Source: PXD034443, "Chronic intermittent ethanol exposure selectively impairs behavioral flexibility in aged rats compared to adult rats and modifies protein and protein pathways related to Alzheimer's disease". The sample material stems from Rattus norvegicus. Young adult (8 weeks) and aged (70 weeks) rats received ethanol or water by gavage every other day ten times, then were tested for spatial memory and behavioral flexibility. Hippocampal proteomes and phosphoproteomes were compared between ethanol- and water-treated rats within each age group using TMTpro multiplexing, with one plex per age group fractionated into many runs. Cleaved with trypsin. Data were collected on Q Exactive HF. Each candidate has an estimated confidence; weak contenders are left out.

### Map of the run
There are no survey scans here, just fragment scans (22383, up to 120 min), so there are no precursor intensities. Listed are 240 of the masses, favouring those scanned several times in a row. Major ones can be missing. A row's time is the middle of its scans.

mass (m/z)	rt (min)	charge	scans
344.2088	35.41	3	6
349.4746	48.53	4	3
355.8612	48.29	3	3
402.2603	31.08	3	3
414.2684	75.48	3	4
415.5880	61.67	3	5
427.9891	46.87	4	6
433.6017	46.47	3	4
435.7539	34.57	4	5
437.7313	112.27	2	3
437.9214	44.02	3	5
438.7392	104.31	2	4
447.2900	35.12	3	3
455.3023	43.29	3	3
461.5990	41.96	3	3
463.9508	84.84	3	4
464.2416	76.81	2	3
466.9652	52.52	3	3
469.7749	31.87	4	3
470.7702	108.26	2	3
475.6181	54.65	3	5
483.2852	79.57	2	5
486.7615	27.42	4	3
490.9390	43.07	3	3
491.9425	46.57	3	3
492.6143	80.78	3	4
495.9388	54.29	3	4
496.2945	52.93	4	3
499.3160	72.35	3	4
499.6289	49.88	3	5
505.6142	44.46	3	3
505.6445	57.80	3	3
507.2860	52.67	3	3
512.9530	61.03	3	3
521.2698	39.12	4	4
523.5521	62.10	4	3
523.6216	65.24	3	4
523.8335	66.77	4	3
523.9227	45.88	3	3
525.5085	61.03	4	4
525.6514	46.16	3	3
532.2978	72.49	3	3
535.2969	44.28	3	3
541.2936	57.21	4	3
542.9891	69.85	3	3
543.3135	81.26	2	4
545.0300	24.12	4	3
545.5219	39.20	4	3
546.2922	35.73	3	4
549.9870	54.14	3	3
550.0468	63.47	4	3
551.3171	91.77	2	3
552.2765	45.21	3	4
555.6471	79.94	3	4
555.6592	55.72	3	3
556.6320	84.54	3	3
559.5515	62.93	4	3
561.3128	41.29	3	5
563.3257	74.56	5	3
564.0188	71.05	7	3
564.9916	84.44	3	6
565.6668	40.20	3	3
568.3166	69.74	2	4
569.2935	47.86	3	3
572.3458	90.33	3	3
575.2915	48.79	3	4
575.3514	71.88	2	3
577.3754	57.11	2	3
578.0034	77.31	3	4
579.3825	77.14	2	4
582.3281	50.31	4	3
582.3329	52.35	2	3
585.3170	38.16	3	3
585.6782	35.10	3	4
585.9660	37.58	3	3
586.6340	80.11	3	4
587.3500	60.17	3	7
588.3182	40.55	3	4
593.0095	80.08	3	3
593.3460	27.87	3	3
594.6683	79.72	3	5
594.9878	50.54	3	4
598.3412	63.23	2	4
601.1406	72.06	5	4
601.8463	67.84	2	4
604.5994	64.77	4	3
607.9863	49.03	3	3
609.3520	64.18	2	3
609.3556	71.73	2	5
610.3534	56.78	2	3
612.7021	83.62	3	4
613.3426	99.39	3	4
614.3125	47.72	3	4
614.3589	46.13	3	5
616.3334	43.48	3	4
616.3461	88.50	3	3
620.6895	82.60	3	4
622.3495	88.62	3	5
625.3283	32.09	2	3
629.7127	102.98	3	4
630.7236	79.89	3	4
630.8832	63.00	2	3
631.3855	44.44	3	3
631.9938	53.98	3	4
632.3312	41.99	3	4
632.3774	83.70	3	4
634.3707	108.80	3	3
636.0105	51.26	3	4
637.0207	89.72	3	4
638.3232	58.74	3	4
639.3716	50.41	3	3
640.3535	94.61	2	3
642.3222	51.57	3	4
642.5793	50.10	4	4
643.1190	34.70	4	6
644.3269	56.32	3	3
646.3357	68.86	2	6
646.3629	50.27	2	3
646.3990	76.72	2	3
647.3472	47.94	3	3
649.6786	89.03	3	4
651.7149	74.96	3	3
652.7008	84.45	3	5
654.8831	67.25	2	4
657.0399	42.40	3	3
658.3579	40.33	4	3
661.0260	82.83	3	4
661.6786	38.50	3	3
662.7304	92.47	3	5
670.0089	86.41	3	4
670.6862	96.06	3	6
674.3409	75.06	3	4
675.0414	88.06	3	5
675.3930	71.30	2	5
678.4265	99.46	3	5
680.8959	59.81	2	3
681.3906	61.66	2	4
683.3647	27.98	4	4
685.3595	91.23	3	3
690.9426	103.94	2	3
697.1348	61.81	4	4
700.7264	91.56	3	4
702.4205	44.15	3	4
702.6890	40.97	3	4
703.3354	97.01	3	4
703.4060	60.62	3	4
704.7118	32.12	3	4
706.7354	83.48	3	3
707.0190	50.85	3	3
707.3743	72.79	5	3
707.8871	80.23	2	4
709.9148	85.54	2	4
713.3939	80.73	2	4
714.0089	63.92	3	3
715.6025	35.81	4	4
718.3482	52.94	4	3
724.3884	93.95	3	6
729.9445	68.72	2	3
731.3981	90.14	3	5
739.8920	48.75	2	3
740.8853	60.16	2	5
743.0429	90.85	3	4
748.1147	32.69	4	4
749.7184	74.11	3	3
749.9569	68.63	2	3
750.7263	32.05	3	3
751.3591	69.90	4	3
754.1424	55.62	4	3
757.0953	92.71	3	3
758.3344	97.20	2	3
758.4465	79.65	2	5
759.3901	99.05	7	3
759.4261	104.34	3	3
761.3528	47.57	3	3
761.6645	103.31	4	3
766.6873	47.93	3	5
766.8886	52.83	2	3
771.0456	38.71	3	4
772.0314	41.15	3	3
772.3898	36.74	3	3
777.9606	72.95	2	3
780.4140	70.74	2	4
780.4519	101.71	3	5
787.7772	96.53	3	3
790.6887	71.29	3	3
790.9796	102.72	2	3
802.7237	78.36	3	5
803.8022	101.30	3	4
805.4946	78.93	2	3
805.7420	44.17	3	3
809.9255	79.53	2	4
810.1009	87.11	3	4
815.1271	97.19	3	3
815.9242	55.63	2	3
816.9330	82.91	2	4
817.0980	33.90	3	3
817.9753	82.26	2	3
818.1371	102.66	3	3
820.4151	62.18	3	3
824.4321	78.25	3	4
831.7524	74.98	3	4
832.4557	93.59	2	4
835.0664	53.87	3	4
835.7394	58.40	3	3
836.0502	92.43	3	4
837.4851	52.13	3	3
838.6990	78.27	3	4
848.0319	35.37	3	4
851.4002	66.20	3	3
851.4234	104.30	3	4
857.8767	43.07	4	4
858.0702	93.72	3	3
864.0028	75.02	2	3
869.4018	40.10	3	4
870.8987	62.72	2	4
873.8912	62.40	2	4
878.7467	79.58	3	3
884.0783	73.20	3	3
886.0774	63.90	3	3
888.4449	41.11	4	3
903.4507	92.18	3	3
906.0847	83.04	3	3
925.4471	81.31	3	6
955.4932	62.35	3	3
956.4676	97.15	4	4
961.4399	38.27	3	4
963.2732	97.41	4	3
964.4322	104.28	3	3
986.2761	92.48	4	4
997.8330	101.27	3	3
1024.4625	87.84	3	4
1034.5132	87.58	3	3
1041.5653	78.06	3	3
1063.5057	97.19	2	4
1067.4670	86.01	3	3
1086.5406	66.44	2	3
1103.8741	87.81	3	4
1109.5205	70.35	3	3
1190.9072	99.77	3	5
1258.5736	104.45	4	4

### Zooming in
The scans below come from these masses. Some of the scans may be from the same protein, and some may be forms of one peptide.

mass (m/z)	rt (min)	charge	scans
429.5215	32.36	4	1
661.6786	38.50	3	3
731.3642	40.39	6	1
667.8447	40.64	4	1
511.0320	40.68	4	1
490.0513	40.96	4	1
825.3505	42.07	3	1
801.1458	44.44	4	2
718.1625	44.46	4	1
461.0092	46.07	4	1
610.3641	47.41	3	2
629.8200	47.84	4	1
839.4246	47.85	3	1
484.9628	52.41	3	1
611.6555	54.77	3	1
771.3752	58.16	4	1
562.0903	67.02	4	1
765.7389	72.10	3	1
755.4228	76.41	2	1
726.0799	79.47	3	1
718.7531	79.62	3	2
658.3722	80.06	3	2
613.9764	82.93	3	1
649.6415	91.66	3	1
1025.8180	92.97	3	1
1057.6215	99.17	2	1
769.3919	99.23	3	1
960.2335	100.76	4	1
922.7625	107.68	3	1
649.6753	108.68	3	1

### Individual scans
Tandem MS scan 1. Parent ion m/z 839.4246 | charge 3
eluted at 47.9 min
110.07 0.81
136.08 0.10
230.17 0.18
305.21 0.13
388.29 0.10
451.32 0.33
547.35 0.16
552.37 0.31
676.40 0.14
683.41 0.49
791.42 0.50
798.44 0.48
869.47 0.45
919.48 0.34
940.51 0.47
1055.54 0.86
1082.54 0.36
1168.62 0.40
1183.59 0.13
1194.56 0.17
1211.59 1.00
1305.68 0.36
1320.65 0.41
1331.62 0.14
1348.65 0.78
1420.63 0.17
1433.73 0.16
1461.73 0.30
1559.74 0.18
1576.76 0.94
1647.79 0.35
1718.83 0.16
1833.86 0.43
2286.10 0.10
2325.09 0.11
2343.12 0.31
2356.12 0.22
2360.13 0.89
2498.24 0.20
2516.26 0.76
Proposed peptide: NK(tmtpro)EDQYEHLDAADMTK(tmtpro), probability 0.99
Source protein: Heat shock 70 kDa protein 4 (Hspa4, O88600)
Explained peaks: 110.07 is imm. H, 136.08 is imm. Y, 305.21 is whole tag, 451.32 is y1+, 547.35 is b2+, 552.37 is y2+, 676.40 is b3+, 683.41 is y3+, 791.42 is b4+, 798.44 is y4+, 869.47 is y5+, 919.48 is b5+, 940.51 is y6+, 1055.54 is y7+, 1082.54 is b6+, 1168.62 is y8+, 1183.59 is a7+, 1194.56 is b7-NH3+, 1211.59 is b7+, 1305.68 is y9+, 1320.65 is a8+, 1331.62 is b8-NH3+, 1348.65 is b8+, 1433.73 is a9+, 1461.73 is b9+, 1559.74 is b10-NH3+, 1576.76 is b10+, 1647.79 is b11+, 1718.83 is b12+, 1833.86 is b13+, 2516.26 is p+

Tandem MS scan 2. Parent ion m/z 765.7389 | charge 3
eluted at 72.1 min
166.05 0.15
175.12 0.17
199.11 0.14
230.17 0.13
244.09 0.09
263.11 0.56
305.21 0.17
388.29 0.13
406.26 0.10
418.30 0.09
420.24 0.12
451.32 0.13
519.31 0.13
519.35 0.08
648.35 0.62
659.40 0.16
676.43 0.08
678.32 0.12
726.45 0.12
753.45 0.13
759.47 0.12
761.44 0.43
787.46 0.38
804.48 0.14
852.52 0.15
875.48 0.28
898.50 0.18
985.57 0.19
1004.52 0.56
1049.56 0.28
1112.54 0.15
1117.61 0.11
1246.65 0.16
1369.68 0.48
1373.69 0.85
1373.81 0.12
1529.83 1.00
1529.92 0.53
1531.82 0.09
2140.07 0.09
Proposed peptide: (tmtpro)-DVELNELEPEK(tmtpro)QPM(ox), probability 0.98
Source protein: Amino acid transporter heavy chain SLC3A2 (Slc3a2, Q794F9)
Explained peaks: 166.05 is y1+, 199.11 is y2-CH4SO+, 263.11 is y2+, 305.21 is whole tag, 420.24 is b1+, 519.31 is b2+, 648.35 is b3+, 659.40 is internal PEK(tmtpro), 759.47 is y4-CH4SO+, 761.44 is b4+, 787.46 is internal PEK(tmtpro)Q, 875.48 is b5+, 985.57 is y6-CH4SO+, 1004.52 is b6+, 1049.56 is y6+, 1117.61 is b7+, 1246.65 is b8+

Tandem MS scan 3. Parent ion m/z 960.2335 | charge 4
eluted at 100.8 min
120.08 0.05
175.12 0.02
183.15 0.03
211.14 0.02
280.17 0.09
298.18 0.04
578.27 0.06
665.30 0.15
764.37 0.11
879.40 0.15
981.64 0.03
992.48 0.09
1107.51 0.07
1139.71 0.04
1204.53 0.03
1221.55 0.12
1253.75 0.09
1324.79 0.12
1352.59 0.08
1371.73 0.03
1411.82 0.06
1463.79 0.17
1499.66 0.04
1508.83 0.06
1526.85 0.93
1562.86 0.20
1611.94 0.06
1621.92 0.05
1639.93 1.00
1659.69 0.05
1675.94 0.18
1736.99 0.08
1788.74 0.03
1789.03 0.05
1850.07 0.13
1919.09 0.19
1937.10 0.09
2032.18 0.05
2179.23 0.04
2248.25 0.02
Proposed peptide: (tmtpro)-K(tmtpro)LMSANASDLPLSIEC(cam)FMNDIDVSGTMNR, probability 0.99
Source protein: Heat shock 70 kDa protein 4 (Hspa4, O88600)
Explained peaks: 120.08 is imm. F, 175.12 is y1+, 183.15 is internal LP-CO, 211.14 is internal LP, 280.17 is internal PLS-H2O, 298.18 is internal PLS, 578.27 is y5+, 665.30 is y6+, 764.37 is y7+, 879.40 is y8+, 981.64 is b3+, 992.48 is y9+, 1107.51 is y10+, 1139.71 is b5+, 1204.53 is y11-NH3+, 1221.55 is y11+, 1253.75 is b6+, 1324.79 is b7+, 1352.59 is y12+, 1411.82 is b8+, 1499.66 is y13+, 1508.83 is b9-H2O+, 1526.85 is b9+, 1611.94 is a10+, 1621.92 is b10-H2O+, 1639.93 is b10+, 1659.69 is y14+, 1736.99 is b11+, 1788.74 is y15+, 1850.07 is b12+, 1919.09 is b13-H2O+, 1937.10 is b13+, 2032.18 is b14-H2O+, 2179.23 is b15+

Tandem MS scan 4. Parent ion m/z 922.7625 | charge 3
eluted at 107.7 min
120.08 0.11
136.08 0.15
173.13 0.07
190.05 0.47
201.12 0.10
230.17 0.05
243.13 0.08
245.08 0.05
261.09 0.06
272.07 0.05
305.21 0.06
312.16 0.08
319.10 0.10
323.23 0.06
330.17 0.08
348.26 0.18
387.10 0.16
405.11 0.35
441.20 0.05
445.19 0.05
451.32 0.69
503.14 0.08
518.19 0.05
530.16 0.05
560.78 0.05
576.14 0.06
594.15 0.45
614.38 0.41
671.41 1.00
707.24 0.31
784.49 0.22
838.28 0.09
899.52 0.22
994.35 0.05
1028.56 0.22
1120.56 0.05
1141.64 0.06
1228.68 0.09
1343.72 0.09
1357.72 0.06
Proposed peptide: (ac)-M(ox)EC(cam)DLMETDILESLEDLGYK(tmtpro), probability 0.99
Source protein: Protein FAM98A (Fam98a, Q5FWT1)
Explained peaks: 136.08 is imm. Y, 173.13 is internal SL-CO, 190.05 is b1+, 201.12 is internal SL, 243.13 is internal LE, 245.08 is internal ED, 261.09 is internal ME, 305.21 is whole tag, 312.16 is internal TDI-H2O, 319.10 is b2+, 330.17 is internal TDI, 387.10 is internal EC(cam)D-H2O, 405.11 is internal EC(cam)D, 445.19 is internal SLED, 451.32 is y1+, 518.19 is internal EC(cam)DL, 530.16 is b4-CH4SO+, 576.14 is b4-H2O+, 594.15 is b4+, 614.38 is y2+, 671.41 is y3+, 707.24 is b5+, 784.49 is y4+, 838.28 is b6+, 899.52 is y5+, 1028.56 is y6+, 1141.64 is y7+, 1228.68 is y8+, 1357.72 is y9+

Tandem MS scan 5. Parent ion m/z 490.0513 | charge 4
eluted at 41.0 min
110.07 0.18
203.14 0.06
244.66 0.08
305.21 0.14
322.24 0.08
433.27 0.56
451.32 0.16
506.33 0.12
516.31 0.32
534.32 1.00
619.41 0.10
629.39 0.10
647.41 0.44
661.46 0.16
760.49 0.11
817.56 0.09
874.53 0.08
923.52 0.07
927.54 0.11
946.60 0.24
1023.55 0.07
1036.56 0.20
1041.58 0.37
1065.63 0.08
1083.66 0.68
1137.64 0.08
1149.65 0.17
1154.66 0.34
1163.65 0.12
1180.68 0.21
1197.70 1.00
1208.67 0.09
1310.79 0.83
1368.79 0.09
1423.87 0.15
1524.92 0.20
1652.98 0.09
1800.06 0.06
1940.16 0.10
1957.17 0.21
Proposed peptide: (tmtpro)-QTLLNHERPIK(tmtpro), probability 0.99
Source protein: Fibrinogen beta chain (Fgb, P14480)
Explained peaks: 110.07 is imm. H, 305.21 is whole tag, 433.27 is b1+, 451.32 is y1+, 506.33 is a2+, 516.31 is b2-H2O+, 534.32 is b2+, 619.41 is a3+, 629.39 is b3-H2O+, 647.41 is b3+, 661.46 is y3+, 760.49 is b4+, 817.56 is y4+, 874.53 is b5+, 946.60 is y5+, 1083.66 is y6+, 1180.68 is y7-NH3+, 1197.70 is y7+, 1310.79 is y8+, 1423.87 is y9+, 1524.92 is y10+, 1957.17 is p+

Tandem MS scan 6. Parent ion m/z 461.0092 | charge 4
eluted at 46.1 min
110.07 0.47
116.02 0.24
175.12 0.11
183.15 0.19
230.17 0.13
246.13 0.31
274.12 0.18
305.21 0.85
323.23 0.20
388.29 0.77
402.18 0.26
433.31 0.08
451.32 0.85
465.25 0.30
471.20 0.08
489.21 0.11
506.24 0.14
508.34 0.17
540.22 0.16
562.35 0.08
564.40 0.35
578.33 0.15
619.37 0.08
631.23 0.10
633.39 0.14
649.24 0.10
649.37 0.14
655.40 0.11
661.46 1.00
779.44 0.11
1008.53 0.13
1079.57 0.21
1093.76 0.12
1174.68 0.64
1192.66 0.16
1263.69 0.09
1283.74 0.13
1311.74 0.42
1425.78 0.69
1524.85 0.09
Proposed peptide: (tmtpro)-C(cam)LALATHDNPLRR, probability 0.99
Source protein: Sarcoplasmic/endoplasmic reticulum calcium ATPase 2 (Atp2a2, P11507)
Explained peaks: 110.07 is imm. H, 175.12 is y1+, 305.21 is whole tag, 465.25 is b1+, 578.33 is b2+, 649.37 is b3+, 655.40 is y5+, 1008.53 is y8+, 1079.57 is y9+, 1192.66 is y10+, 1263.69 is y11+

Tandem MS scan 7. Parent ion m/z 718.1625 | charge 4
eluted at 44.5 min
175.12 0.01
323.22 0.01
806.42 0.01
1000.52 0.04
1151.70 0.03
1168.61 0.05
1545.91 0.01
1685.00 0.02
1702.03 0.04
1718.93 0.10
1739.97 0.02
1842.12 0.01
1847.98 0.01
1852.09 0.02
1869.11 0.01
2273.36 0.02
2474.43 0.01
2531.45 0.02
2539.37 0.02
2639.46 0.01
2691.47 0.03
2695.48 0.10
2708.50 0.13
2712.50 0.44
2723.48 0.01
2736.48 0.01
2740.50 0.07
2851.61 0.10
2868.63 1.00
Proposed peptide: (tmtpro)-RK(tmtpro)EEPPSLRPAPPPISGGGYR, probability 0.90
Source protein: Fibrinogen beta chain (Fgb, P14480)
Explained peaks: 175.12 is y1+, 806.42 is y8+, 1000.52 is y10+, 1151.70 is b4+, 1168.61 is y12+, 1685.00 is b9-NH3+, 1702.03 is b9+, 1718.93 is y17+, 1847.98 is y18+

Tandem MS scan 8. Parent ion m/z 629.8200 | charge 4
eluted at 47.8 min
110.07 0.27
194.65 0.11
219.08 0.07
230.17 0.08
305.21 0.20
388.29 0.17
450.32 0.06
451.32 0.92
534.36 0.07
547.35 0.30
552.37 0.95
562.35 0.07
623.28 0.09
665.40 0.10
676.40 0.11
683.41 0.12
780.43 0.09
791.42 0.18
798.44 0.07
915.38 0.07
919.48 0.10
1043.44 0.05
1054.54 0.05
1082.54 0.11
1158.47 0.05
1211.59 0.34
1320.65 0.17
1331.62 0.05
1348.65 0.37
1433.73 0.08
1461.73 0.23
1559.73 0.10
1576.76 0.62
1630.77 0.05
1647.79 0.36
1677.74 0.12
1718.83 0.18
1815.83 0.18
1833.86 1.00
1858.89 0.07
Same neutral mass as scan 1, at another charge and at about the same time. Shared peaks include that scan's b10+, b11+, b12+, b13+, y1+, y2+, y3+ and y4+.
Proposed peptide: NK(tmtpro)EDQYEHLDAADMTK(tmtpro), probability 0.99
Source protein: Heat shock 70 kDa protein 4 (Hspa4, O88600)
Explained peaks: 110.07 is imm. H, 305.21 is whole tag, 451.32 is y1+, 534.36 is y2-H2O+, 547.35 is b2+, 552.37 is y2+, 562.35 is internal K(tmtpro)E, 665.40 is y3-H2O+, 676.40 is b3+, 683.41 is y3+, 780.43 is y4-H2O+, 791.42 is b4+, 798.44 is y4+, 919.48 is b5+, 1054.54 is a6+, 1082.54 is b6+, 1211.59 is b7+, 1320.65 is a8+, 1331.62 is b8-NH3+, 1348.65 is b8+, 1433.73 is a9+, 1461.73 is b9+, 1559.73 is b10-NH3+, 1576.76 is b10+, 1630.77 is b11-NH3+, 1647.79 is b11+, 1718.83 is b12+, 1815.83 is b13-H2O+, 1833.86 is b13+

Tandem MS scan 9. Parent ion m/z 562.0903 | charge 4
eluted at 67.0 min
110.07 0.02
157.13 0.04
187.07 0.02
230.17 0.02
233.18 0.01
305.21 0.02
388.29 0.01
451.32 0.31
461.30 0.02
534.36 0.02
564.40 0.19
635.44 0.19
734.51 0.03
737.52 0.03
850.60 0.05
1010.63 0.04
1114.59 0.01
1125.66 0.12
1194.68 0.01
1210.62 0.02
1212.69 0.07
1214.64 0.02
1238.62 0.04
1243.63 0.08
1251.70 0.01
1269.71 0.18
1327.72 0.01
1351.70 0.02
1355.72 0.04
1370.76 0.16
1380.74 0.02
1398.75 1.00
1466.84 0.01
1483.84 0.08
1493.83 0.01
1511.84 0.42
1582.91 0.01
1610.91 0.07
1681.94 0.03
Proposed peptide: (tmtpro)-K(tmtpro)LC(cam)DSGELVAIK(tmtpro), probability 0.99
Source protein: Glycogen synthase kinase-3 beta (Gsk3b, P18266)
Explained peaks: 187.07 is internal GE, 305.21 is whole tag, 451.32 is y1+, 564.40 is y2+, 635.44 is y3+, 734.51 is y4+, 737.52 is b1+, 850.60 is b2+, 1010.63 is b3+, 1125.66 is b4+, 1194.68 is b5-H2O+, 1212.69 is b5+, 1251.70 is b6-H2O+, 1269.71 is b6+, 1370.76 is a7+, 1380.74 is b7-H2O+, 1398.75 is b7+, 1483.84 is a8+, 1493.83 is b8-H2O+, 1511.84 is b8+, 1582.91 is a9+, 1610.91 is b9+, 1681.94 is b10+

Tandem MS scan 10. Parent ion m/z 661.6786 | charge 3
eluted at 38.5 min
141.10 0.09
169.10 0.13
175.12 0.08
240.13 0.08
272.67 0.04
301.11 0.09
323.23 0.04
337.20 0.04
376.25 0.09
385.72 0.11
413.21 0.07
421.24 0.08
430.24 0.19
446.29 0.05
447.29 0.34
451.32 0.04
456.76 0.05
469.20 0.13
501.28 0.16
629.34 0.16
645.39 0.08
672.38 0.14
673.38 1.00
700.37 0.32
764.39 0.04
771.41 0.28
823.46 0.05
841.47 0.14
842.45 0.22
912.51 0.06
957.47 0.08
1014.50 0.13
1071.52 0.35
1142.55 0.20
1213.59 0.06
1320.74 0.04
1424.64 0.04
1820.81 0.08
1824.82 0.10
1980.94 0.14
Proposed peptide: (tmtpro)-AAPEPAAGGDAAAQAPSAR, probability 0.99
Source protein: Cardiolipin synthase (CMP-forming) (Crls1, Q5U2V5)
Explained peaks: 141.10 is internal AP-CO, 169.10 is internal AP, 175.12 is y1+, 240.13 is internal PAA, 301.11 is internal AGGD, 376.25 is b1+, 413.21 is y4-NH3+, 430.24 is y4+, 447.29 is b2+, 469.20 is internal PAAGGD, 501.28 is y5+, 629.34 is y6+, 645.39 is a4+, 673.38 is b4+, 700.37 is y7+, 771.41 is y8+, 823.46 is b6-H2O+, 841.47 is b6+, 842.45 is y9+, 912.51 is b7+, 957.47 is y10+, 1014.50 is y11+, 1071.52 is y12+, 1142.55 is y13+, 1213.59 is y14+

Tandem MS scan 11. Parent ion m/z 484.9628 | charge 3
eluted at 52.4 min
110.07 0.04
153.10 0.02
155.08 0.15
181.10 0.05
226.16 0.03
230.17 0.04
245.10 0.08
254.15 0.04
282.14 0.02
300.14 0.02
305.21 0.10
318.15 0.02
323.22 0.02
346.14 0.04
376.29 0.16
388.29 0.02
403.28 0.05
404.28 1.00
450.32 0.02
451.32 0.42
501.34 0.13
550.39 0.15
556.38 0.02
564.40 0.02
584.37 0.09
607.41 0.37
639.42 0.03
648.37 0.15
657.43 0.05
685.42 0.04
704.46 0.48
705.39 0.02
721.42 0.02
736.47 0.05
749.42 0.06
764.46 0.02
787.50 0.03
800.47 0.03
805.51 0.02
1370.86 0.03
Proposed peptide: (tmtpro)-VPM(ox)TPGVK(tmtpro), probability 0.99
Source protein: Sarcoplasmic/endoplasmic reticulum calcium ATPase 2 (Atp2a2, P11507)
Explained peaks: 155.08 is internal PG, 245.10 is internal PM(ox), 254.15 is internal PGV, 305.21 is whole tag, 346.14 is internal PM(ox)T, 376.29 is a1+, 404.28 is b1+, 451.32 is y1+, 501.34 is b2+, 550.39 is y2+, 584.37 is b3-CH4SO+, 607.41 is y3+, 648.37 is b3+, 685.42 is b4-CH4SO+, 704.46 is y4+, 721.42 is a4+, 749.42 is b4+, 787.50 is y5-H2O+, 805.51 is y5+

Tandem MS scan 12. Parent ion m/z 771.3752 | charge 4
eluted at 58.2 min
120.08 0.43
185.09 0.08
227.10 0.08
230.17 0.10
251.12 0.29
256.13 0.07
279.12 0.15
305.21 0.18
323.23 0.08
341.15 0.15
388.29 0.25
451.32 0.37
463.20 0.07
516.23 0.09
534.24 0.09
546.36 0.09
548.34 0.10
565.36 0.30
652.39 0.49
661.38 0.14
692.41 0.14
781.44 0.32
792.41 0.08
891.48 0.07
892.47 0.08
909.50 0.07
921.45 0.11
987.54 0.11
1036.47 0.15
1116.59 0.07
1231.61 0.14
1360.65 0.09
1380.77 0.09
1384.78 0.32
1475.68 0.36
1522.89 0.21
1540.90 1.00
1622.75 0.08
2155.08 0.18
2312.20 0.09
Proposed peptide: MFTTAPENVDK(tmtpro)EDEDFQESNK(tmtpro), probability 0.90
Source protein: Ceruloplasmin (Cp, P13635)
Explained peaks: 120.08 is imm. F, 251.12 is a2+, 279.12 is b2+, 305.21 is whole tag, 341.15 is internal PEN, 451.32 is y1+, 463.20 is b4-H2O+, 534.24 is b5-H2O+, 548.34 is y2-NH3+, 565.36 is y2+, 652.39 is y3+, 781.44 is y4+, 792.41 is internal DK(tmtpro)ED, 891.48 is y5-H2O+, 892.47 is y5-NH3+, 909.50 is y5+, 987.54 is internal PENVDK(tmtpro)

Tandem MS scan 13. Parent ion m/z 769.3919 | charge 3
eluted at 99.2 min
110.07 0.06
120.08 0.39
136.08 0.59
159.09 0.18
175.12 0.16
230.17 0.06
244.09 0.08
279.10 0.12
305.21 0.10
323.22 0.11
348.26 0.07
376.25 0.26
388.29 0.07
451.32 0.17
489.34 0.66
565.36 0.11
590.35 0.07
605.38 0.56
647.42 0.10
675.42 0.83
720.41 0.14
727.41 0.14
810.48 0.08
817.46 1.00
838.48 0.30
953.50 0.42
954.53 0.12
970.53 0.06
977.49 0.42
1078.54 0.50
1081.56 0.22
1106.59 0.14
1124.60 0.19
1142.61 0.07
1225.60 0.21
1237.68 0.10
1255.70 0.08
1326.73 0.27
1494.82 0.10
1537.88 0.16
Proposed peptide: (tmtpro)-AIWYDQFTC(cam)PDGFLLR, probability 0.99
Source protein: Neuron-specific vesicular protein calcyon (Caly, P58821)
Explained peaks: 120.08 is imm. F, 136.08 is imm. Y, 159.09 is imm. W, 175.12 is y1+, 244.09 is internal DQ, 279.10 is internal YD, 305.21 is whole tag, 348.26 is a1+, 376.25 is b1+, 489.34 is b2+, 605.38 is y5+, 647.42 is a3+, 675.42 is b3+, 720.41 is y6+, 810.48 is a4+, 817.46 is y7+, 838.48 is b4+, 953.50 is b5+, 977.49 is y8+, 1078.54 is y9+, 1081.56 is b6+, 1225.60 is y10+

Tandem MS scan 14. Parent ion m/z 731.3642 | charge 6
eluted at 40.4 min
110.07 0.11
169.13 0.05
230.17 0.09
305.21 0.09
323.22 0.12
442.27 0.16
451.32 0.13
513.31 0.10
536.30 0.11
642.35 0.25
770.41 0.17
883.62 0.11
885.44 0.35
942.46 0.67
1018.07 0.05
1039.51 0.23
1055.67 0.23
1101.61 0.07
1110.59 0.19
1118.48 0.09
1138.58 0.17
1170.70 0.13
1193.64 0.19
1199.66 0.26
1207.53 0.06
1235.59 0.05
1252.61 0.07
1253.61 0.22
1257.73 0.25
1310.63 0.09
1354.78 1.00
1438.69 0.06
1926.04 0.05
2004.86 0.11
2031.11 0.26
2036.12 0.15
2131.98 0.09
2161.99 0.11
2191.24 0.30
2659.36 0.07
Proposed peptide: (tmtpro)-HAEQNGPVDGQGDNPGTQAAEHGADTAVPSDGDK(tmtpro)K(tmtpro), probability 0.90
Source protein: Heat shock 70 kDa protein 4 (Hspa4, O88600)
Explained peaks: 110.07 is imm. H, 305.21 is whole tag, 442.27 is b1+, 451.32 is y1+, 513.31 is b2+, 642.35 is b3+, 770.41 is b4+, 883.62 is y2+, 1055.67 is y4+, 1170.70 is y5+, 1235.59 is b9-NH3+, 1257.73 is y6+, 1354.78 is y7+

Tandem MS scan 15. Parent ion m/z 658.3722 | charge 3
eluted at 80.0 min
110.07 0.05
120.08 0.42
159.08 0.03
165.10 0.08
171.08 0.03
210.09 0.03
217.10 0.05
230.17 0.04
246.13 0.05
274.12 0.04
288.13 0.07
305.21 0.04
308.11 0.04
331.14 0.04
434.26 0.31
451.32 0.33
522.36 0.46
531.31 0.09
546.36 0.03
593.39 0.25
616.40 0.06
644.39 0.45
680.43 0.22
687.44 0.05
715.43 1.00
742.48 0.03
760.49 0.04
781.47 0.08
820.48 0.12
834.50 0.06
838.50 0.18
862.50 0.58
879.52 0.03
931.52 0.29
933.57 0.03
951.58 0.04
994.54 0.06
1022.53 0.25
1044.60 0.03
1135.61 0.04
Proposed peptide: (tmtpro)-EPLAFC(cam)LGTSAAK(tmtpro), probability 0.99
Source protein: Long-chain fatty acid transport protein 1 (Slc27a1, P97849)
Explained peaks: 120.08 is imm. F, 159.08 is internal GT, 246.13 is internal C(cam)L-CO, 274.12 is internal C(cam)L, 305.21 is whole tag, 308.11 is internal FC(cam), 331.14 is internal C(cam)LG, 434.26 is b1+, 451.32 is y1+, 522.36 is y2+, 531.31 is b2+, 593.39 is y3+, 616.40 is a3+, 644.39 is b3+, 680.43 is y4+, 687.44 is a4+, 715.43 is b4+, 781.47 is y5+, 820.48 is y6-H2O+, 834.50 is a5+, 838.50 is y6+, 862.50 is b5+, 933.57 is y7-H2O+, 951.58 is y7+, 994.54 is a6+, 1022.53 is b6+, 1135.61 is b7+

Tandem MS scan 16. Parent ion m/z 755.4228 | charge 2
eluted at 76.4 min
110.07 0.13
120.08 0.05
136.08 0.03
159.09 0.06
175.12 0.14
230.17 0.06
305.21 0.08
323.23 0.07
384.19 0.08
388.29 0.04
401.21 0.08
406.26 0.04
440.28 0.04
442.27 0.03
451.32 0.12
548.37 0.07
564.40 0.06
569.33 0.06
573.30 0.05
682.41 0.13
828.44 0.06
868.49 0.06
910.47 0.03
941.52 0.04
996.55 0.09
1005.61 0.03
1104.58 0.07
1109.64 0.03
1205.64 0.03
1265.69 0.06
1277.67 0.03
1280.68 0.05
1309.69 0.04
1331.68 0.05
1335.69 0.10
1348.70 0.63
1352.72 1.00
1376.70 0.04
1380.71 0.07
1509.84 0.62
Proposed peptide: (tmtpro)-TYIWQIPER, probability 0.99
Source protein: Ceruloplasmin (Cp, P13635)
Explained peaks: 136.08 is imm. Y, 159.09 is imm. W, 175.12 is y1+, 305.21 is whole tag, 384.19 is y3-NH3+, 401.21 is y3+, 406.26 is b1+, 569.33 is b2+, 682.41 is b3+, 828.44 is y6+, 868.49 is b4+, 941.52 is y7+, 996.55 is b5+, 1104.58 is y8+, 1109.64 is b6+, 1509.84 is p+

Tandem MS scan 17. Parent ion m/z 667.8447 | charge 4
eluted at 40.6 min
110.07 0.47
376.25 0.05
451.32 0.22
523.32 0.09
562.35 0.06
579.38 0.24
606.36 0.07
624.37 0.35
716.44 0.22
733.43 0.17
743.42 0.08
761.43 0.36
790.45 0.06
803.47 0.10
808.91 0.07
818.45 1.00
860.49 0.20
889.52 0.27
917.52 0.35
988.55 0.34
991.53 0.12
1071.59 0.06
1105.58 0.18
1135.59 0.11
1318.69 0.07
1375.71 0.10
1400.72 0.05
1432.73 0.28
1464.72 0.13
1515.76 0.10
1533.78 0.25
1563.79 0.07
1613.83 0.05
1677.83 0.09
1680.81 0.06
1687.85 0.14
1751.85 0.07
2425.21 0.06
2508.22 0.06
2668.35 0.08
Proposed peptide: (tmtpro)-AFTHGVAM(ox)TGGGGVNMGSHQK(tmtpro), probability 0.99
Source protein: Gamma-adducin (Add3, Q62847)
Explained peaks: 110.07 is imm. H, 376.25 is b1+, 451.32 is y1+, 523.32 is b2+, 562.35 is y2-NH3+, 579.38 is y2+, 606.36 is b3-H2O+, 624.37 is b3+, 716.44 is y3+, 733.43 is a4+, 743.42 is b4-H2O+, 761.43 is b4+, 790.45 is a5+, 803.47 is y4+, 818.45 is b5+, 860.49 is y5+, 889.52 is a6+, 917.52 is b6+, 988.55 is b7+, 991.53 is y6+, 1071.59 is b8-CH4SO+, 1105.58 is y7+, 1135.59 is b8+, 1318.69 is y10+, 1375.71 is y11+, 1400.72 is b13-CH4SO+, 1432.73 is y12+, 1464.72 is b13+, 1515.76 is y13-H2O+, 1533.78 is y13+, 1563.79 is b14+, 1613.83 is b15-CH4SO+, 1677.83 is b15+, 1680.81 is y14+, 1687.85 is y15-CH4SO+, 1751.85 is y15+, 2668.35 is p+

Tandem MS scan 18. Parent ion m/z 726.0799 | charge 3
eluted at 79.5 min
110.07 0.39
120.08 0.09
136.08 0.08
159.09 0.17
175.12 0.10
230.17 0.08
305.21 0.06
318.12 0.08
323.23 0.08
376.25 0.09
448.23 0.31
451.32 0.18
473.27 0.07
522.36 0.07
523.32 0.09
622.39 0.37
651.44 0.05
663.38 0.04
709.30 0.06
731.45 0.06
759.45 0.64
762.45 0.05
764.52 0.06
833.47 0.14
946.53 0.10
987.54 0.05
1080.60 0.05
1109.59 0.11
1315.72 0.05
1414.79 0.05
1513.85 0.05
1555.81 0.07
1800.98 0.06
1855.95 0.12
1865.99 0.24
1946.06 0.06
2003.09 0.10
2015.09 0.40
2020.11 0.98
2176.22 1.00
Proposed peptide: (tmtpro)-AMGVVVATGVNTEIGK(tmtpro) and a sodium ion in place of a proton (+21.982 Da), position not fixed by the fragments, probability 0.40 or something else, probability 0.60
Source protein: Sarcoplasmic/endoplasmic reticulum calcium ATPase 2 (Atp2a2, P11507), if the peptide is right
Explained peaks: 305.21 is whole tag, 376.25 is b1+, 451.32 is y1+, 663.38 is b4+, 762.45 is b5+, 987.54 is y6+, 1315.72 is y10+, 1414.79 is y11+, 1513.85 is y12+, 1555.81 is b13+, 1800.98 is y15+, 2176.22 is p+

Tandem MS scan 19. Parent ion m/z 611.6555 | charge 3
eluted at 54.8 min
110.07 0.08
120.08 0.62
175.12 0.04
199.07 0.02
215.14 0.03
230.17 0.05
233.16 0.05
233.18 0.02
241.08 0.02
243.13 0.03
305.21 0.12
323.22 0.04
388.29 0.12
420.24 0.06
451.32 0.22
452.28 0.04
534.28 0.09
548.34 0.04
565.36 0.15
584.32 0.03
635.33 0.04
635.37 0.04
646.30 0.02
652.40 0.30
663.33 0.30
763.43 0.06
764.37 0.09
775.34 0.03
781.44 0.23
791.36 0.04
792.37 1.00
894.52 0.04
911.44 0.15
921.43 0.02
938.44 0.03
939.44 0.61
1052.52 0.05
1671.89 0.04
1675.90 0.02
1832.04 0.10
Proposed peptide: (tmtpro)-DNEEFIESNK(tmtpro), probability 0.99
Source protein: Ceruloplasmin (Cp, P13635)
Explained peaks: 120.08 is imm. F, 215.14 is internal IE-CO, 243.13 is internal IE, 305.21 is whole tag, 420.24 is b1+, 451.32 is y1+, 534.28 is b2+, 548.34 is y2-NH3+, 565.36 is y2+, 635.33 is a3+, 635.37 is y3-NH3+, 646.30 is b3-NH3+, 652.40 is y3+, 663.33 is b3+, 763.43 is y4-H2O+, 775.34 is b4-NH3+, 781.44 is y4+, 792.37 is b4+, 894.52 is y5+, 911.44 is a5+, 921.43 is b5-H2O+, 939.44 is b5+, 1052.52 is b6+

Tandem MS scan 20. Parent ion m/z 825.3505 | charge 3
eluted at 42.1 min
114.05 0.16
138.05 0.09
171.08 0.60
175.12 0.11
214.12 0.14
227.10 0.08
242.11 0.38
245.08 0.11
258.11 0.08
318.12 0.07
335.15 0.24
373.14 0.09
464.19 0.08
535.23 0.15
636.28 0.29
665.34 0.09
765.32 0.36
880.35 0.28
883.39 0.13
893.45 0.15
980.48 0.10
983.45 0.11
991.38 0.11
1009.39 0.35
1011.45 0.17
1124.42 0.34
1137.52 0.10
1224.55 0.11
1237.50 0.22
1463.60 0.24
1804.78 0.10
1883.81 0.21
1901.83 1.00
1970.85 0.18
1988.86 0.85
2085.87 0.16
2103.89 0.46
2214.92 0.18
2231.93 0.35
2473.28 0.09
Proposed peptide: (ac)-AGAEDSPGRQPELDEDETAEC(cam)R, probability 0.99
Source protein: Ubiquitin conjugating enzyme E2 V1 (Ube2v1l1, A0ABK0LZ33)
Explained peaks: 114.05 is b1+, 171.08 is b2+, 175.12 is y1+, 214.12 is a3+, 227.10 is internal PE, 242.11 is b3+, 245.08 is internal ED, 258.11 is internal GAE, 318.12 is y2-NH3+, 335.15 is y2+, 373.14 is internal GAED, 464.19 is y3+, 535.23 is y4+, 636.28 is y5+, 665.34 is internal PGRQPE, 765.32 is y6+, 880.35 is y7+, 883.39 is b9+, 983.45 is a10+, 991.38 is y8-H2O+, 1009.39 is y8+, 1011.45 is b10+, 1124.42 is y9+, 1237.50 is y10+, 1463.60 is y12+, 1804.78 is y15+, 1883.81 is y16-H2O+, 1901.83 is y16+, 1970.85 is y17-H2O+, 1988.86 is y17+, 2085.87 is y18-H2O+, 2103.89 is y18+, 2214.92 is y19-H2O+

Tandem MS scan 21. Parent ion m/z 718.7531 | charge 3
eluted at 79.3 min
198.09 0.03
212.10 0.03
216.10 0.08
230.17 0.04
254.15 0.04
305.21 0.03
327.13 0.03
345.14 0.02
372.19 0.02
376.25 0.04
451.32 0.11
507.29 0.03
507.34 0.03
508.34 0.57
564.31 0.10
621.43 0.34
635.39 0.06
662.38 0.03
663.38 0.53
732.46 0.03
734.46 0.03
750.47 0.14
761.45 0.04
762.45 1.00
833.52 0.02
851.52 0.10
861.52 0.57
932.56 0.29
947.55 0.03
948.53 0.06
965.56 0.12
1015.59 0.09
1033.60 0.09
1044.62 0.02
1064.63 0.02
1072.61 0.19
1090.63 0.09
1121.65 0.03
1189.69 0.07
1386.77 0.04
Proposed peptide: (tmtpro)-AMGVVVATGVNTEIGK(tmtpro), probability 0.99
Source protein: Sarcoplasmic/endoplasmic reticulum calcium ATPase 2 (Atp2a2, P11507)
Explained peaks: 198.09 is internal NT-H2O, 216.10 is internal NT, 305.21 is whole tag, 327.13 is internal NTE-H2O, 345.14 is internal NTE, 372.19 is internal TGVN, 376.25 is b1+, 451.32 is y1+, 507.29 is b2+, 508.34 is y2+, 564.31 is b3+, 621.43 is y3+, 635.39 is a4+, 663.38 is b4+, 732.46 is y4-H2O+, 734.46 is a5+, 750.47 is y4+, 762.45 is b5+, 851.52 is y5+, 861.52 is b6+, 932.56 is b7+, 947.55 is y6-H2O+, 948.53 is y6-NH3+, 965.56 is y6+, 1015.59 is b8-H2O+, 1033.60 is b8+, 1064.63 is y7+, 1072.61 is b9-H2O+, 1090.63 is b9+, 1121.65 is y8+, 1189.69 is b10+, 1386.77 is b12-H2O+

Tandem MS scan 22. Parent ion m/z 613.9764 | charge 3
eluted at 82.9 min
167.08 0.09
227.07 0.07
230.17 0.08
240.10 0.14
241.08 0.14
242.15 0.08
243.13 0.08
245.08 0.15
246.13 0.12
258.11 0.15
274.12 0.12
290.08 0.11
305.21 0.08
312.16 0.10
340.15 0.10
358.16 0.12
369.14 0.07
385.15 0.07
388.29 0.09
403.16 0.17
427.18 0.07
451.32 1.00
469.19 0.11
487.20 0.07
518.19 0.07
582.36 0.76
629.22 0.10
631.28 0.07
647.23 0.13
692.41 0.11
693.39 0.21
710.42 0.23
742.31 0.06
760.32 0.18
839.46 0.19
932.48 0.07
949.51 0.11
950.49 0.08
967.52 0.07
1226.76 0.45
Proposed peptide: EDLEC(cam)LIQEQMK(tmtpro), probability 0.99
Source protein: Gamma-adducin (Add3, Q62847)
Explained peaks: 227.07 is b2-H2O+, 240.10 is internal QE-H2O, 242.15 is internal IQ, 243.13 is internal LE, 245.08 is b2+, 246.13 is internal C(cam)L-CO, 258.11 is internal QE, 274.12 is internal C(cam)L, 290.08 is internal EC(cam), 305.21 is whole tag, 340.15 is b3-H2O+, 358.16 is b3+, 385.15 is internal LEC(cam)-H2O, 403.16 is internal LEC(cam), 451.32 is y1+, 469.19 is b4-H2O+, 487.20 is b4+, 518.19 is internal DLEC(cam), 582.36 is y2+, 629.22 is b5-H2O+, 647.23 is b5+, 692.41 is y3-H2O+, 693.39 is y3-NH3+, 710.42 is y3+, 742.31 is b6-H2O+, 760.32 is b6+, 839.46 is y4+, 949.51 is y5-H2O+, 950.49 is y5-NH3+, 967.52 is y5+

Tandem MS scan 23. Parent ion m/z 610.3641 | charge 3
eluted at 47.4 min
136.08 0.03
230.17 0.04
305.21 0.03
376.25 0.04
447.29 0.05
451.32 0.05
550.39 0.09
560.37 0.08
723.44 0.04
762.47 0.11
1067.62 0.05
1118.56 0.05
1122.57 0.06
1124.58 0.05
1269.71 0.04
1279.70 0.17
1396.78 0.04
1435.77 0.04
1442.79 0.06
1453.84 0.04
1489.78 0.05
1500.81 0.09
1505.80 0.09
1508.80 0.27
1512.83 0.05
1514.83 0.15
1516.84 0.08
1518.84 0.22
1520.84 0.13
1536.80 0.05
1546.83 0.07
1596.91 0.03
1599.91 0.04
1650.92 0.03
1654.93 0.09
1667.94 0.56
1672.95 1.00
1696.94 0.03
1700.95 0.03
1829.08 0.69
Proposed peptide: (tmtpro)-AAIYSTRPDVK(tmtpro), probability 0.99
Source protein: Gamma-adducin (Add3, Q62847)
Explained peaks: 136.08 is imm. Y, 305.21 is whole tag, 376.25 is b1+, 447.29 is b2+, 451.32 is y1+, 550.39 is y2+, 560.37 is b3+, 723.44 is b4+, 762.47 is y4+, 1067.62 is b7+, 1269.71 is y8+, 1279.70 is b9+, 1453.84 is y10+, 1829.08 is p+

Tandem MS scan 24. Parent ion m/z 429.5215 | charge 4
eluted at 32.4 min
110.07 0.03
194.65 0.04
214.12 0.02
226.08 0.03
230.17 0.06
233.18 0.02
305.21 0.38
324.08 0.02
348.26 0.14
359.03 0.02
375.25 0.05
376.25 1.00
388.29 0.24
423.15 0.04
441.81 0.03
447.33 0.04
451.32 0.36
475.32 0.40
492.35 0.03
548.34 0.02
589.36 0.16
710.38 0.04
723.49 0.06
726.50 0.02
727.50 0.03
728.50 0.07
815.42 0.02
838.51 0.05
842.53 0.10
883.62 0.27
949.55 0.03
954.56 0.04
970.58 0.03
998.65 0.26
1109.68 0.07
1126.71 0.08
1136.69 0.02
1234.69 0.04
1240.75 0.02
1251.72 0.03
Proposed peptide: (tmtpro)-AVNQDK(tmtpro)K(tmtpro), probability 0.99
Source protein: Sarcoplasmic/endoplasmic reticulum calcium ATPase 2 (Atp2a2, P11507) (or a close relative)
Explained peaks: 214.12 is internal VN, 305.21 is whole tag, 348.26 is a1+, 376.25 is b1+, 447.33 is a2+, 451.32 is y1+, 475.32 is b2+, 548.34 is internal DK(tmtpro), 589.36 is b3+, 815.42 is b5-NH3+, 883.62 is y2+, 998.65 is y3+, 1109.68 is y4-NH3+, 1126.71 is y4+, 1240.75 is y5+

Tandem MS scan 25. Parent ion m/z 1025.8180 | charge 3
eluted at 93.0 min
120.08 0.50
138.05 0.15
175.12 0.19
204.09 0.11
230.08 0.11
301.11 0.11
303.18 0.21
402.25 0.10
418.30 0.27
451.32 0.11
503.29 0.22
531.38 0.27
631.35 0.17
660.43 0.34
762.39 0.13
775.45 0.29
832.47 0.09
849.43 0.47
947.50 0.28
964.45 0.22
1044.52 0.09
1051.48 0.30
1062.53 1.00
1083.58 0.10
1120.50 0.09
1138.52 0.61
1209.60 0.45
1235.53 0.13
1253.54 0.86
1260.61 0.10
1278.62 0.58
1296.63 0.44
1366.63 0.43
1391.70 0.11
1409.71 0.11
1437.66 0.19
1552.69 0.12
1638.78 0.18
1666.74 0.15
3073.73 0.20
Proposed peptide: (tmtpro)-LLEDGDDFSLNDALDSSN(deam)SMQTVQR, probability 0.99
Source protein: Keratin, type I cytoskeletal 18 (Krt18, Q5BJY9) (or a close relative)
Explained peaks: 120.08 is imm. F, 175.12 is y1+, 230.08 is internal ND, 301.11 is internal NDA, 303.18 is y2+, 402.25 is y3+, 418.30 is b1+, 503.29 is y4+, 531.38 is b2+, 631.35 is y5+, 660.43 is b3+, 762.39 is y6+, 775.45 is b4+, 832.47 is b5+, 849.43 is y7+, 947.50 is b6+, 964.45 is y8+, 1044.52 is b7-H2O+, 1051.48 is y9+, 1062.53 is b7+, 1120.50 is y10-H2O+, 1138.52 is y10+, 1209.60 is b8+, 1235.53 is y11-H2O+, 1253.54 is y11+, 1278.62 is b9-H2O+, 1296.63 is b9+, 1366.63 is y12+, 1391.70 is b10-H2O+, 1409.71 is b10+, 1437.66 is y13+, 1552.69 is y14+, 1638.78 is b12+, 1666.74 is y15+

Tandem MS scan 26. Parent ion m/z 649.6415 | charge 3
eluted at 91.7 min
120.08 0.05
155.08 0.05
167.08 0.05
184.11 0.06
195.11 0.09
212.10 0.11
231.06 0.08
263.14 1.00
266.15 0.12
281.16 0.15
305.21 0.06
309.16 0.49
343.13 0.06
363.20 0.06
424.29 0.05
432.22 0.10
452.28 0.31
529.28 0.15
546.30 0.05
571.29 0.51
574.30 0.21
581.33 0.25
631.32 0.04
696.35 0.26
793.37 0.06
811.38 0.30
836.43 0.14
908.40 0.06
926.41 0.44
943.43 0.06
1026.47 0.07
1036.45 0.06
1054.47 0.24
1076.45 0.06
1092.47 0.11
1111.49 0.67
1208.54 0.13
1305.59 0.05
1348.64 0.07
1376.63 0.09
Proposed peptide: (tmtpro)-FEDDDQGPPAPPNPF, probability 0.99
Source protein: Gamma-adducin (Add3, Q62847)
Explained peaks: 120.08 is imm. F, 155.08 is internal GP, 184.11 is internal PN-CO, 195.11 is internal PP, 212.10 is internal PN, 231.06 is internal DD, 263.14 is y2+, 266.15 is internal PPA, 305.21 is whole tag, 309.16 is internal PPN, 363.20 is internal PPAP, 424.29 is a1+, 452.28 is b1+, 571.29 is y5+, 574.30 is internal PPAPPN, 581.33 is b2+, 696.35 is b3+, 793.37 is b4-H2O+, 811.38 is b4+, 836.43 is y8+, 908.40 is b5-H2O+, 926.41 is b5+, 1026.47 is a6+, 1036.45 is b6-H2O+, 1054.47 is b6+, 1111.49 is b7+, 1208.54 is b8+, 1305.59 is b9+, 1348.64 is a10+, 1376.63 is b10+

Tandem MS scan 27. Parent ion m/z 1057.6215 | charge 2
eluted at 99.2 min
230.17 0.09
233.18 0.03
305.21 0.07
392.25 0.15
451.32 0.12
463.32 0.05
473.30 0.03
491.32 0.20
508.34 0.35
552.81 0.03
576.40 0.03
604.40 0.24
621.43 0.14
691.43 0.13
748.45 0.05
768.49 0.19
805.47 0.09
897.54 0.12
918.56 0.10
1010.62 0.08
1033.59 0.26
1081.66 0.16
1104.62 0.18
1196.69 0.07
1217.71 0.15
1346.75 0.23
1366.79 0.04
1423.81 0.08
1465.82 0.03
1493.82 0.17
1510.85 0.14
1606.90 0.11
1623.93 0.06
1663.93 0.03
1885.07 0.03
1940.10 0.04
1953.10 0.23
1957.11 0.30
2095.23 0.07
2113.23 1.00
Proposed peptide: (tmtpro)-SVISGGLDALEFIGK(tmtpro), probability 0.99
Source protein: Family with sequence similarity 114, member A2 (Fam114a2, A0ABK0LAK6)
Explained peaks: 305.21 is whole tag, 392.25 is b1+, 451.32 is y1+, 463.32 is a2+, 473.30 is b2-H2O+, 491.32 is b2+, 508.34 is y2+, 576.40 is a3+, 604.40 is b3+, 621.43 is y3+, 691.43 is b4+, 748.45 is b5+, 768.49 is y4+, 805.47 is b6+, 897.54 is y5+, 918.56 is b7+, 1010.62 is y6+, 1033.59 is b8+, 1081.66 is y7+, 1104.62 is b9+, 1196.69 is y8+, 1217.71 is b10+, 1346.75 is b11+, 1366.79 is y10+, 1423.81 is y11+, 1465.82 is a12+, 1493.82 is b12+, 1510.85 is y12+, 1606.90 is b13+, 1623.93 is y13+, 1663.93 is b14+

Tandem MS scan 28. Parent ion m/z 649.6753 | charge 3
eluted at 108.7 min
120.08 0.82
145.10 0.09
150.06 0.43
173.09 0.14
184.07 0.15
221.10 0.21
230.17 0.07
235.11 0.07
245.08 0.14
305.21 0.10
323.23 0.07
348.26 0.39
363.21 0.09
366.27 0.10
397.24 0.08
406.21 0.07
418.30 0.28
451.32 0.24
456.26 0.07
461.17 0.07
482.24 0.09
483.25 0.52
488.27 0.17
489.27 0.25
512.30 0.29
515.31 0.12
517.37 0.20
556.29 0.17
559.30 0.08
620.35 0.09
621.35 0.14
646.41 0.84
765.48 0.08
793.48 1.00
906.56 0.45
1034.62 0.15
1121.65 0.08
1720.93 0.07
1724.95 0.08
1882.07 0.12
Proposed peptide: (tmtpro)-IVEFLQSFDEITAM, probability 0.99
Source protein: Sarcoplasmic/endoplasmic reticulum calcium ATPase 2 (Atp2a2, P11507)
Explained peaks: 120.08 is imm. F, 145.10 is internal TA-CO, 150.06 is y1+, 173.09 is internal TA, 221.10 is y2+, 235.11 is internal SF, 245.08 is internal DE, 305.21 is whole tag, 418.30 is b1+, 489.27 is internal VEFL, 517.37 is b2+, 646.41 is b3+, 765.48 is a4+, 793.48 is b4+, 906.56 is b5+, 1034.62 is b6+, 1121.65 is b7+

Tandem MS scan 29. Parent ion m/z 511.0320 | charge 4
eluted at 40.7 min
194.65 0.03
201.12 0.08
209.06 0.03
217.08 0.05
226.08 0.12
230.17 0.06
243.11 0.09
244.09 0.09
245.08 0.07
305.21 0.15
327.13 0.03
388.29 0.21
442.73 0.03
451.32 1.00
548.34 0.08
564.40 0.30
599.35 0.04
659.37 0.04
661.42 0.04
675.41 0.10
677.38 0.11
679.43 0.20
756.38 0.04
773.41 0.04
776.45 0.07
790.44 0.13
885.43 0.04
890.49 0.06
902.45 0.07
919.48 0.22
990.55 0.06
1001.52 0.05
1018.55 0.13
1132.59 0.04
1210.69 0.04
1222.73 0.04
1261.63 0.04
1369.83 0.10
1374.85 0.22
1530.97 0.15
Proposed peptide: NQK(tmtpro)DEVNETDLK(tmtpro), probability 0.99
Source protein: Amino acid transporter heavy chain SLC3A2 (Slc3a2, Q794F9)
Explained peaks: 217.08 is internal TD, 226.08 is b2-NH3+, 243.11 is b2+, 244.09 is internal NE, 245.08 is internal DE, 305.21 is whole tag, 451.32 is y1+, 548.34 is internal K(tmtpro)D, 564.40 is y2+, 659.37 is internal K(tmtpro)DE-H2O, 661.42 is y3-H2O+, 675.41 is b3+, 677.38 is internal K(tmtpro)DE, 679.43 is y3+, 773.41 is b4-NH3+, 776.45 is internal K(tmtpro)DEV, 790.44 is b4+, 902.45 is b5-NH3+, 919.48 is b5+, 990.55 is a6+, 1001.52 is b6-NH3+, 1018.55 is b6+, 1132.59 is b7+, 1261.63 is b8+

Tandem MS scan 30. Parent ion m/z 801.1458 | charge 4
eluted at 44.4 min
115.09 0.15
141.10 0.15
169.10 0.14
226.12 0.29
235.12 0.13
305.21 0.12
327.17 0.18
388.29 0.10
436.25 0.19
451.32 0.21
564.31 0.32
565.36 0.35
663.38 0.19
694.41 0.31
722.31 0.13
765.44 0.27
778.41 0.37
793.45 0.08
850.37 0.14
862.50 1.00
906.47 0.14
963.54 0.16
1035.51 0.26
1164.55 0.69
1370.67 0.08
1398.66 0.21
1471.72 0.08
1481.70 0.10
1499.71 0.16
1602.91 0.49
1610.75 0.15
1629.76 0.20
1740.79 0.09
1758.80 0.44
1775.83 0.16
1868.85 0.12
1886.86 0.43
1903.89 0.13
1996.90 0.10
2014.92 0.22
Proposed peptide: (tmtpro)-MQVDQEEPHTEEQQPQTPAENK(tmtpro), probability 0.99
Source protein: Heat shock 70 kDa protein 4 (Hspa4, O88600)
Explained peaks: 141.10 is internal PA-CO, 169.10 is internal PA, 226.12 is internal QP, 235.12 is internal PH, 305.21 is whole tag, 327.17 is internal PQT, 436.25 is b1+, 451.32 is y1+, 564.31 is b2+, 565.36 is y2+, 663.38 is b3+, 694.41 is y3+, 722.31 is internal PHTEEQ, 765.44 is y4+, 778.41 is b4+, 862.50 is y5+, 906.47 is b5+, 963.54 is y6+, 1035.51 is b6+, 1164.55 is b7+, 1370.67 is a9+, 1398.66 is b9+, 1471.72 is a10+, 1481.70 is b10-H2O+, 1499.71 is b10+, 1610.75 is b11-H2O+, 1996.90 is b14-NH3+

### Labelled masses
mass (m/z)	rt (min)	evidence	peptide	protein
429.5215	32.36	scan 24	(tmtpro)-AVNQDK(tmtpro)K(tmtpro)	Atp2a2 (or a close relative)
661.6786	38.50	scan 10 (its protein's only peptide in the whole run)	(tmtpro)-AAPEPAAGGDAAAQAPSAR	Crls1 (rests on one peptide)
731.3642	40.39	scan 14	(tmtpro)-HAEQNGPVDGQGDNPGTQAAEHGADTAVPSDGDK(tmtpro)K(tmtpro)	Hspa4
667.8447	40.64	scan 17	(tmtpro)-AFTHGVAM(ox)TGGGGVNMGSHQK(tmtpro)	Add3
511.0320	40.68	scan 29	NQK(tmtpro)DEVNETDLK(tmtpro)	Slc3a2
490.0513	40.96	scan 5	(tmtpro)-QTLLNHERPIK(tmtpro)	Fgb
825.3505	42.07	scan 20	(ac)-AGAEDSPGRQPELDEDETAEC(cam)R	Ube2v1l1
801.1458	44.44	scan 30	(tmtpro)-MQVDQEEPHTEEQQPQTPAENK(tmtpro)	Hspa4
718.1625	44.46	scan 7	(tmtpro)-RK(tmtpro)EEPPSLRPAPPPISGGGYR	Fgb
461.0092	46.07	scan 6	(tmtpro)-C(cam)LALATHDNPLRR	Atp2a2
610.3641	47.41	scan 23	(tmtpro)-AAIYSTRPDVK(tmtpro)	Add3
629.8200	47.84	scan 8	NK(tmtpro)EDQYEHLDAADMTK(tmtpro)	Hspa4
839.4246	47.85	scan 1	NK(tmtpro)EDQYEHLDAADMTK(tmtpro)	Hspa4
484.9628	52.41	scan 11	(tmtpro)-VPM(ox)TPGVK(tmtpro)	Atp2a2
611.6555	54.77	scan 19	(tmtpro)-DNEEFIESNK(tmtpro)	Cp
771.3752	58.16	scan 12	MFTTAPENVDK(tmtpro)EDEDFQESNK(tmtpro)	Cp
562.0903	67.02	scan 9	(tmtpro)-K(tmtpro)LC(cam)DSGELVAIK(tmtpro)	Gsk3b
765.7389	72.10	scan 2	(tmtpro)-DVELNELEPEK(tmtpro)QPM(ox)	Slc3a2
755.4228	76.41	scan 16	(tmtpro)-TYIWQIPER	Cp
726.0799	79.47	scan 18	(tmtpro)-AMGVVVATGVNTEIGK(tmtpro) + a sodium ion in place of a proton (+21.982 Da) (site open) (only a guess)	Atp2a2, if the peptide is right
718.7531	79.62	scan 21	(tmtpro)-AMGVVVATGVNTEIGK(tmtpro)	Atp2a2
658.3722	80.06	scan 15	(tmtpro)-EPLAFC(cam)LGTSAAK(tmtpro)	Slc27a1
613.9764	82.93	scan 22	EDLEC(cam)LIQEQMK(tmtpro)	Add3
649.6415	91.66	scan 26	(tmtpro)-FEDDDQGPPAPPNPF	Add3
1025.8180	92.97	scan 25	(tmtpro)-LLEDGDDFSLNDALDSSN(deam)SMQTVQR	Krt18 (or a close relative)
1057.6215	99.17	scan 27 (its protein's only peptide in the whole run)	(tmtpro)-SVISGGLDALEFIGK(tmtpro)	Fam114a2 (rests on one peptide)
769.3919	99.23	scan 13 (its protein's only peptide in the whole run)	(tmtpro)-AIWYDQFTC(cam)PDGFLLR	Caly (rests on one peptide)
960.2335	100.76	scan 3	(tmtpro)-K(tmtpro)LMSANASDLPLSIEC(cam)FMNDIDVSGTMNR	Hspa4
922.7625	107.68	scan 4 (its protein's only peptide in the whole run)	(ac)-M(ox)EC(cam)DLMETDILESLEDLGYK(tmtpro)	Fam98a (rests on one peptide)
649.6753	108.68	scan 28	(tmtpro)-IVEFLQSFDEITAM	Atp2a2

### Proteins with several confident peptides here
- Scans 1, 3, 8, 14 and 30: 4 peptides of Heat shock 70 kDa protein 4 (Hspa4, O88600). These scans cover residues 275-303, 522-543, 718-733 and 799-833 of its 840 residues.
- Scans 2 and 29: 2 peptides of Amino acid transporter heavy chain SLC3A2 (Slc3a2, Q794F9). These scans cover residues 11-24 and 160-171 of its 527 residues.
- Scans 5 and 7: 2 peptides of Fibrinogen beta chain (Fgb, P14480). These scans cover residues 40-60 and 102-112 of its 479 residues.
- Scans 6, 11, 21, 24 and 28: 5 peptides of Sarcoplasmic/endoplasmic reticulum calcium ATPase 2 (Atp2a2, P11507). These scans cover residues 199-205, 219-234, 534-541, 560-572 and 686-699 of its 1043 residues. 1 of the peptides could also come from a close relative. Scan 18 may belong here too.
- Scans 12, 16 and 19: 3 peptides of Ceruloplasmin (Cp, P13635). These scans cover residues 593-613, 850-858 and 942-951 of its 1059 residues.
- Scans 17, 22, 23 and 26: 4 peptides of Gamma-adducin (Add3, Q62847). These scans cover residues 69-80, 217-227, 343-363 and 540-554 of its 705 residues.